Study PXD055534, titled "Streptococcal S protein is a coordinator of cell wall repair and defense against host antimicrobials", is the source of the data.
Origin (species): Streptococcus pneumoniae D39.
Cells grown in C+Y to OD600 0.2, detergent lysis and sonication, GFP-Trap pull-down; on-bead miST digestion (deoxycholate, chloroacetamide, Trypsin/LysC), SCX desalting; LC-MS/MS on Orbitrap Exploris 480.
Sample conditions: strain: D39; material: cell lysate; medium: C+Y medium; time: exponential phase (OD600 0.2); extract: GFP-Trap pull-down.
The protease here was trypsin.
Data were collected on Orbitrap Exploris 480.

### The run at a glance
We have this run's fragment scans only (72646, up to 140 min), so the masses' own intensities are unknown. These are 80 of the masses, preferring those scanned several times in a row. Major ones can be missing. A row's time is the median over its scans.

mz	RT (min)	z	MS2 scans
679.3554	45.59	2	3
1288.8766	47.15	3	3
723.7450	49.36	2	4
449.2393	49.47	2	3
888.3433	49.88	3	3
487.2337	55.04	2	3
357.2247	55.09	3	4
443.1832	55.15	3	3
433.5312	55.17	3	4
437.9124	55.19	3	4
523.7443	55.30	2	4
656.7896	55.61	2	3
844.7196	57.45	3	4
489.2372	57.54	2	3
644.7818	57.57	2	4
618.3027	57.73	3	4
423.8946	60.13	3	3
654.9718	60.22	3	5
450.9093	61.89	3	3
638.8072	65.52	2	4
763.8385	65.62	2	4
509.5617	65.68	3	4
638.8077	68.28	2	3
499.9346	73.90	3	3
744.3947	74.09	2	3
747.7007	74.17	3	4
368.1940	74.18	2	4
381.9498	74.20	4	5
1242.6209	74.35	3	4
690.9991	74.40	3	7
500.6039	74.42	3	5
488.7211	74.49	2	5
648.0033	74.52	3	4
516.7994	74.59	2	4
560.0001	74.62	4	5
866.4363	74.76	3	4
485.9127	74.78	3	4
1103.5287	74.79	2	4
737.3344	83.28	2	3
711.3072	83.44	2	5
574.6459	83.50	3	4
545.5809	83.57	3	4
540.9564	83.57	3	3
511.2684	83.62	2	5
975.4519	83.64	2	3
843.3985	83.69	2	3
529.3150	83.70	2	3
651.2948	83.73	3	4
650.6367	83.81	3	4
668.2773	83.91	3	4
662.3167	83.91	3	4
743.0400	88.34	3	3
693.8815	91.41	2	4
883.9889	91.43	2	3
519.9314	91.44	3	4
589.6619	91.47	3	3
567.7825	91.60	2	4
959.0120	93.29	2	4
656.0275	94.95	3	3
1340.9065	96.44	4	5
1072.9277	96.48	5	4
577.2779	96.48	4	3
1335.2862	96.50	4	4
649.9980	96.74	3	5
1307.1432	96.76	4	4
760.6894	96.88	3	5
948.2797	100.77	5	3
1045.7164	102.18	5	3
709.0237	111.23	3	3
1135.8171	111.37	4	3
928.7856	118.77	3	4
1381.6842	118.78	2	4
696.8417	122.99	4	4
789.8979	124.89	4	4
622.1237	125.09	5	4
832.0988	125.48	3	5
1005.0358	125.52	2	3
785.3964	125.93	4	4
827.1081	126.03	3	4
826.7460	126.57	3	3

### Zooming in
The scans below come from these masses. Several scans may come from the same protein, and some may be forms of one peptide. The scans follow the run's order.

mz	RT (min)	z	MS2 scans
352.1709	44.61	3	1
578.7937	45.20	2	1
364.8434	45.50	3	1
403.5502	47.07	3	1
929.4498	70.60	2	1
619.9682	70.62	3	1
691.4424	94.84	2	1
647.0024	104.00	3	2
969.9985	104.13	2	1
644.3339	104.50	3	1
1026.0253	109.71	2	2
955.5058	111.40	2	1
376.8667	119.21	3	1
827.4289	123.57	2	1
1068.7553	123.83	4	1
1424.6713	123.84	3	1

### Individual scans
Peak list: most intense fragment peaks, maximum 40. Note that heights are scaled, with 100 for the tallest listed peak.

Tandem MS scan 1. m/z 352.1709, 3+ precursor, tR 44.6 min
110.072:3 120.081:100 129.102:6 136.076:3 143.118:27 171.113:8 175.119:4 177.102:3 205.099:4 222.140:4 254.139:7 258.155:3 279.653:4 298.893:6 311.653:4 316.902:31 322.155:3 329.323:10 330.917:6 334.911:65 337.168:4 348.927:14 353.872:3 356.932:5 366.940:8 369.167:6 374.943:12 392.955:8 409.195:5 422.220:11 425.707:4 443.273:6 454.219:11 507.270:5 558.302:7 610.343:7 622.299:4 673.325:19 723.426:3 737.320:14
Candidate peptides:
1. FGLDDGKM[Oxidation]R [99%]
Marked peaks:
- imm F, 120.081
- y(1), 175.119
- a(2), 177.102
- b(2), 205.099
- y(4)-CH4SO 2+, 222.140
- y(4) 2+, 254.139
- y(2)-CH4SO, 258.155
- y(5)-CH4SO 2+, 279.653
- y(5) 2+, 311.653
- y(2), 322.155
- y(6)-CH4SO 2+, 337.168
- y(6) 2+, 369.167
- y(8)-CH4SO 2+, 422.220
- y(7) 2+, 425.707
- y(4)-CH4SO, 443.273
- y(8) 2+, 454.219
- y(4), 507.270
- y(5)-CH4SO, 558.302
- y(5), 622.299
- y(6)-CH4SO, 673.325
- y(6), 737.320

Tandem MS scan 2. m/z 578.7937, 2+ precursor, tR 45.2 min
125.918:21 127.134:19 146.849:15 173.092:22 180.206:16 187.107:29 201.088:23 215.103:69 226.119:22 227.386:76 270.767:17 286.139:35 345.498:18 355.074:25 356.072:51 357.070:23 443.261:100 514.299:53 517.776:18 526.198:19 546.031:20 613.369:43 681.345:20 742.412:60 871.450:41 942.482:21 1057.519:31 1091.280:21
Candidate peptides:
1. VDAEEVAPQAK [99%]
Marked peaks:
- internal AE-CO, 173.092
- a(2), 187.107
- internal AE, 201.088
- b(2), 215.103
- internal PQ, 226.119
- b(3), 286.139
- y(4), 443.261
- y(5), 514.299
- y(6), 613.369
- y(7), 742.412
- y(8), 871.450
- y(9), 942.482
- y(10), 1057.519

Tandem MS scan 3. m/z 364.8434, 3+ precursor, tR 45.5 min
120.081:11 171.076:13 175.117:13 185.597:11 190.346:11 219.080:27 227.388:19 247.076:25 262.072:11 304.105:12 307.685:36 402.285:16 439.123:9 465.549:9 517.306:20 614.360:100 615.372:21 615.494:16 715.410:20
Candidate peptides:
1. MDMTPDKVR [99%]
Marked peaks:
- y(1), 175.117
- a(2), 219.080
- b(2), 247.076
- y(5) 2+, 307.685
- y(3), 402.285
- y(4), 517.306
- y(5), 614.360
- y(6), 715.410

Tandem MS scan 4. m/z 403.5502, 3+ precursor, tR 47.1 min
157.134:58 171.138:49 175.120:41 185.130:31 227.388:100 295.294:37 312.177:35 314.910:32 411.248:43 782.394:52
Candidate peptides:
1. IAELENQVHR [99%]
Marked peaks:
- a(2), 157.134
- y(1), 175.120
- b(2), 185.130
- y(2), 312.177
- y(3), 411.248
- y(6), 782.394

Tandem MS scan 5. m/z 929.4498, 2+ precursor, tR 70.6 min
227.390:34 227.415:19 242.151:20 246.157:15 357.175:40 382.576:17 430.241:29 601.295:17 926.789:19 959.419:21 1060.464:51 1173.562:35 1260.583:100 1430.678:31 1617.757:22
Candidate peptides:
1. IQDAGISITDNEGNPSAR [99%]
Marked peaks:
- b(2), 242.151
- y(2), 246.157
- b(3), 357.175
- y(4), 430.241
- y(6), 601.295
- y(9), 959.419
- y(10), 1060.464
- y(11), 1173.562
- y(12), 1260.583
- y(14), 1430.678

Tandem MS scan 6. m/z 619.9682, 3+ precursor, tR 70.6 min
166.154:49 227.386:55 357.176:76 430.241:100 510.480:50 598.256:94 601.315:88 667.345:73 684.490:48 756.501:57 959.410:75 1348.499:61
The same neutral mass as scan 5, in a different charge state and at about the same time. Recurring here: scan 5's b(3), y(4) and y(9).
Candidate peptides:
1. IQDAGISITDNEGNPSAR [60%]
2. another sequence or form [40%]
Marked peaks:
- b(3), 357.176
- y(4), 430.241
- y(6), 601.315
- b(7)-H2O, 667.345
- y(9), 959.410

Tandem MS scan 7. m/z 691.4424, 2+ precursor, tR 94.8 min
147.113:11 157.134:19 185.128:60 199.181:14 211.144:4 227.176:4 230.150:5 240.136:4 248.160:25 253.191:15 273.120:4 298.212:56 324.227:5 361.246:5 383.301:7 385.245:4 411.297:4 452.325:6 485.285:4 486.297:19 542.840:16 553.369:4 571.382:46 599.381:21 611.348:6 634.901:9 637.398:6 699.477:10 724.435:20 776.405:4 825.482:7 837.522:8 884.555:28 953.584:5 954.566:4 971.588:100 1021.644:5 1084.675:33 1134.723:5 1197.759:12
Candidate peptides:
1. AILLLLLEEAKR [90%]
Marked peaks:
- a(2), 157.134
- b(2), 185.128
- internal IL-CO, 199.181
- internal IL, 227.176
- b(3), 298.212
- a(4), 383.301
- b(4), 411.297
- y(4)-H2O, 485.285
- y(8) 2+, 486.297
- y(9) 2+, 542.840
- y(10) 2+, 599.381
- y(8)-H2O, 953.584
- y(8)-NH3, 954.566
- y(8), 971.588
- y(9), 1084.675
- y(10), 1197.759

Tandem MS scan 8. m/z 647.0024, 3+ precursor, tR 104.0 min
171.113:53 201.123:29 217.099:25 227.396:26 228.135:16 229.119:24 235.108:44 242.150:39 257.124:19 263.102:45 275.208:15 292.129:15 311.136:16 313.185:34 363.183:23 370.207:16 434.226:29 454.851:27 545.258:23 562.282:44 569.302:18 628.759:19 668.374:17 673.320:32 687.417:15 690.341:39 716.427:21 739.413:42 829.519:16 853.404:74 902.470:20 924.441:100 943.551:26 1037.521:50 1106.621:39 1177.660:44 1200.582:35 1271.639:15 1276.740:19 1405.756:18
Candidate peptides:
1. AVAAVQQAYLAYQQATDK [99%]
Marked peaks:
- b(2), 171.113
- internal VQ, 228.135
- internal AY, 235.108
- b(3), 242.150
- internal QQ, 257.124
- internal YQ, 292.129
- b(4), 313.185
- y(3), 363.183
- internal AAVQ, 370.207
- y(4), 434.226
- y(5)-NH3, 545.258
- y(5), 562.282
- b(7), 668.374
- y(6)-NH3, 673.320
- y(6), 690.341
- b(8), 739.413
- y(7), 853.404
- b(9), 902.470
- y(8), 924.441
- y(9), 1037.521
- y(10), 1200.582
- y(11), 1271.639
Likely co-fragmented peptide: FDATVEVAYNLNIDVKK, charge 3, m/z 647.01; its peaks: b(2) 263.102, y(2) 275.208, y(6) 716.427, y(8) 943.551, y(9) 1106.621, y(10) 1177.660

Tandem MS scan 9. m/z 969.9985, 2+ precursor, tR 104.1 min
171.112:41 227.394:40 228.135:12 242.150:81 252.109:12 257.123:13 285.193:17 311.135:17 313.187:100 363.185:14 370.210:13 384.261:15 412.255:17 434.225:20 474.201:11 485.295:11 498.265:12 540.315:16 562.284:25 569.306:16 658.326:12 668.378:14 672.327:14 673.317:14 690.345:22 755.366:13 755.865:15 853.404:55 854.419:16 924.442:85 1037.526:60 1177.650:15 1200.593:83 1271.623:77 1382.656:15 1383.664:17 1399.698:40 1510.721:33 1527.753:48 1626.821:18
The same neutral mass as scan 8, in a different charge state and at about the same time. The peaks in common include that scan's y(4), y(5), y(6), y(7), y(8), y(9), y(10) and y(11).
Candidate peptides:
1. AVAAVQQAYLAYQQATDK [99%]
Marked peaks:
- b(2), 171.112
- internal VQ, 228.135
- b(3), 242.150
- internal QQ, 257.123
- a(4), 285.193
- b(4), 313.187
- y(3), 363.185
- internal AAVQ, 370.210
- a(5), 384.261
- b(5), 412.255
- y(4), 434.225
- b(6), 540.315
- y(5), 562.284
- b(7), 668.378
- y(6)-H2O, 672.327
- y(6)-NH3, 673.317
- y(6), 690.345
- y(13)-H2O 2+, 755.366
- y(13)-NH3 2+, 755.865
- y(7), 853.404
- y(8), 924.442
- y(9), 1037.526
- y(10), 1200.593
- y(11), 1271.623
- y(12)-NH3, 1382.656
- y(12)-NH3 13C, 1383.664
- y(12), 1399.698
- y(13)-NH3, 1510.721
- y(13), 1527.753
- y(14), 1626.821

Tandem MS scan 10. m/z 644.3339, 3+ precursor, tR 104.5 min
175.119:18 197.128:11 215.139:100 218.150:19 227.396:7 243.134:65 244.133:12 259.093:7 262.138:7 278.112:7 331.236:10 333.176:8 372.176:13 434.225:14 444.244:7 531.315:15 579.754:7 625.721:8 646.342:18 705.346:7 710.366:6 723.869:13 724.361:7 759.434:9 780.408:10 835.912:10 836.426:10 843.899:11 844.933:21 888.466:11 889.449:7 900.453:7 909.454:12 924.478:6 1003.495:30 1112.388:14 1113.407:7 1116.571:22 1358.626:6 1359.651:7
Candidate peptides:
1. LEELSDKIDELDAEIAK [99%]
Marked peaks:
- a(2), 215.139
- y(2), 218.150
- b(2), 243.134
- internal EE, 259.093
- y(3), 331.236
- b(3), 372.176
- internal LSDK, 444.244
- y(5), 531.315
- y(6), 646.342
- y(13) 2+, 723.869
- y(14) 2+, 780.408
- y(15)-NH3 2+, 836.426
- y(15) 2+, 844.933
- y(8), 888.466
- y(16)-H2O 2+, 900.453
- y(16) 2+, 909.454
- y(9), 1003.495
- y(10), 1116.571

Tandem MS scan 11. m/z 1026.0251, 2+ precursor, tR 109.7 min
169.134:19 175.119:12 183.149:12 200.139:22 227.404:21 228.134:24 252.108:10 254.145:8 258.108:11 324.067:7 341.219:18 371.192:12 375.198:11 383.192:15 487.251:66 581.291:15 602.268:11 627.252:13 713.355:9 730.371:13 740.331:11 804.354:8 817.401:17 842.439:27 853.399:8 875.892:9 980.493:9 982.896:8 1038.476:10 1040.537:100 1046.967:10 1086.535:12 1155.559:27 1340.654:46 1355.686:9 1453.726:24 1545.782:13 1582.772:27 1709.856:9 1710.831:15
Candidate peptides:
1. NLLQELGQDPTPEQIAER [99%]
Marked peaks:
- y(1), 175.119
- a(2), 200.139
- b(2), 228.134
- internal QE, 258.108
- b(3), 341.219
- internal LQE, 371.192
- y(3), 375.198
- b(5)-NH3, 581.291
- y(7), 842.439
- y(9), 1040.537
- y(10), 1155.559
- y(12), 1340.654
- y(13), 1453.726
- y(14), 1582.772
- y(15), 1710.831

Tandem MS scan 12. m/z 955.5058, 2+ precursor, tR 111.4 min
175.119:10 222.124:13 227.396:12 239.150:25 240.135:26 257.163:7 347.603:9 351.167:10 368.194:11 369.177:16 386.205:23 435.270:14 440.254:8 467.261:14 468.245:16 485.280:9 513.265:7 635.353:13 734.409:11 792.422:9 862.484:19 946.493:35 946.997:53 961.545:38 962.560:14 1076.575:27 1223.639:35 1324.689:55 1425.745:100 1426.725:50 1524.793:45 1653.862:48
Candidate peptides:
1. QKEVTTFDVQVAEFIR [99%]
Marked peaks:
- y(1), 175.119
- b(2)-H2O, 239.150
- b(2)-NH3, 240.135
- b(2), 257.163
- b(3)-H2O, 368.194
- b(3)-NH3, 369.177
- b(3), 386.205
- y(3), 435.270
- b(4)-H2O, 467.261
- b(4)-NH3, 468.245
- b(4), 485.280
- y(5), 635.353
- y(6), 734.409
- y(7), 862.484
- p-H2O 2+, 946.493
- p-NH3 2+, 946.997
- y(8), 961.545
- y(9), 1076.575
- y(10), 1223.639
- y(11), 1324.689
- y(12), 1425.745
- y(13), 1524.793
- y(14), 1653.862

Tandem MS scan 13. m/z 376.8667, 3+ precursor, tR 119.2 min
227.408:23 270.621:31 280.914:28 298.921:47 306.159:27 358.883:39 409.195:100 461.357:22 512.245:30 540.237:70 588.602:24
Candidate peptides: no confident match

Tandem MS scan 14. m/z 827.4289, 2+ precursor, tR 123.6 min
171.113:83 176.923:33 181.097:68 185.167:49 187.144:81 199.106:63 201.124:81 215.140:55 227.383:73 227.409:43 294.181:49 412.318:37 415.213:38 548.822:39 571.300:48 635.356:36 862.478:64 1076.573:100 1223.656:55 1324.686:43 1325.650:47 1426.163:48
Against scan 12, this peptide measures about 256.15 Da lighter. Shared peaks include scan 12's y(5), y(7), y(9), y(10) and y(11).
Candidate peptides:
1. EVTTFDVQVAEFIR [90%]
Marked peaks:
- a(2), 201.124
- y(5), 635.356
- y(7), 862.478
- y(9), 1076.573
- y(10), 1223.656
- y(11), 1324.686

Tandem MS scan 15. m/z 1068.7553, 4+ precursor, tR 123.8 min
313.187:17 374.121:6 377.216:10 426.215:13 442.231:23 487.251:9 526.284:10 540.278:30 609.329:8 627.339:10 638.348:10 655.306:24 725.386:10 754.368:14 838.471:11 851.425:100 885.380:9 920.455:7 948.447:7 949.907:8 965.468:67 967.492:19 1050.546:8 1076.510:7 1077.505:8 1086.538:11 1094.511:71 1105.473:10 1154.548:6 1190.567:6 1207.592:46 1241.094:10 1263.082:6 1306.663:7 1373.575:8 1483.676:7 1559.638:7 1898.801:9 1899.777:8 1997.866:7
Candidate peptides:
1. IAQEPVSLETPIGEEDDSHLGDFIEDEVIENPVDYTTR [90%]
Marked peaks:
- b(3), 313.187
- internal EED, 374.121
- y(3), 377.216
- y(7) 2+, 426.215
- b(4), 442.231
- internal PVSLE, 526.284
- y(4), 540.278
- internal PVSLET, 627.339
- b(6), 638.348
- y(5), 655.306
- b(7), 725.386
- y(6), 754.368
- b(8), 838.471
- y(7), 851.425
- y(8)-NH3, 948.447
- y(8), 965.468
- b(9), 967.492
- b(10)-H2O, 1050.546
- y(9)-H2O, 1076.510
- y(9)-NH3, 1077.505
- y(9), 1094.511
- y(10)-NH3, 1190.567
- y(10), 1207.592
- y(11), 1306.663
- b(27) 2+, 1483.676

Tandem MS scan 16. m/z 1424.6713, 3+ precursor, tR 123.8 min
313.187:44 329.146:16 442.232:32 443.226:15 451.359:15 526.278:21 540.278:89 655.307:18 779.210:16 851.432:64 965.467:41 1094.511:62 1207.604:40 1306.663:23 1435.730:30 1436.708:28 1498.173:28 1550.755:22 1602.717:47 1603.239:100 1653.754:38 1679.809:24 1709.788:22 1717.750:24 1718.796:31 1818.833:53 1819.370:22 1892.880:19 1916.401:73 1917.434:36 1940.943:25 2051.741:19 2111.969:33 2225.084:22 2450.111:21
The same neutral mass as scan 15, in a different charge state and at about the same time. Shared peaks include that scan's b(4), y(4), y(5), y(7), y(8), y(9), y(10) and y(11).
Candidate peptides:
1. IAQEPVSLETPIGEEDDSHLGDFIEDEVIENPVDYTTR [90%]
Marked peaks:
- b(3), 313.187
- internal AQE, 329.146
- b(4), 442.232
- y(4), 540.278
- y(5), 655.307
- y(7), 851.432
- y(8), 965.467
- y(9), 1094.511
- y(10), 1207.604
- y(11), 1306.663
- y(12), 1435.730
- y(13), 1550.755
- y(28) 2+, 1602.717
- y(14), 1679.809
- y(30) 2+, 1717.750
- b(18)-H2O, 1892.880
- y(18), 2111.969
- y(19), 2225.084

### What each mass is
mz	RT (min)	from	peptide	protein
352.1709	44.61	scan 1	FGLDDGKM[Oxidation]R	sigA
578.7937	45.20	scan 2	VDAEEVAPQAK	pspA
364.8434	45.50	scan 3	MDMTPDKVR	sigA
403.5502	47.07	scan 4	IAELENQVHR	pspA
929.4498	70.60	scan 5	IQDAGISITDNEGNPSAR	sigA
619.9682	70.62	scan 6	IQDAGISITDNEGNPSAR (uncertain)	sigA, if the peptide is right
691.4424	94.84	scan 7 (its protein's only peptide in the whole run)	AILLLLLEEAKR	Carbohydrate kinase, PfkB family (A0A4J1XJ50) (rests on one peptide)
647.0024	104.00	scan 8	AVAAVQQAYLAYQQATDK	pspA
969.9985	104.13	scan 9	AVAAVQQAYLAYQQATDK	pspA
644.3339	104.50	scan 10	LEELSDKIDELDAEIAK	pspA
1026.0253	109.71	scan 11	NLLQELGQDPTPEQIAER	sigA
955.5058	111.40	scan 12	QKEVTTFDVQVAEFIR	sigA
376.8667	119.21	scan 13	unknown	-
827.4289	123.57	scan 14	EVTTFDVQVAEFIR	sigA
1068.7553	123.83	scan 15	IAQEPVSLETPIGEEDDSHLGDFIEDEVIENPVDYTTR	sigA
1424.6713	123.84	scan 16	IAQEPVSLETPIGEEDDSHLGDFIEDEVIENPVDYTTR	sigA

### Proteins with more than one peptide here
- Scans 1, 3, 5, 11, 12, 14, 15 and 16: 7 peptides of RNA polymerase sigma factor SigA (sigA, P0A4I9). These scans cover residues 5-20, 55-72, 225-251, 256-293 and 319-327 of its 369 residues. Scan 6 may belong here too.
- Scans 2, 4, 8, 9 and 10: 4 peptides of Pneumococcal surface protein A (pspA, A0A0H2ZMX6). These scans cover residues 101-118, 198-218 and 257-273 of its 619 residues.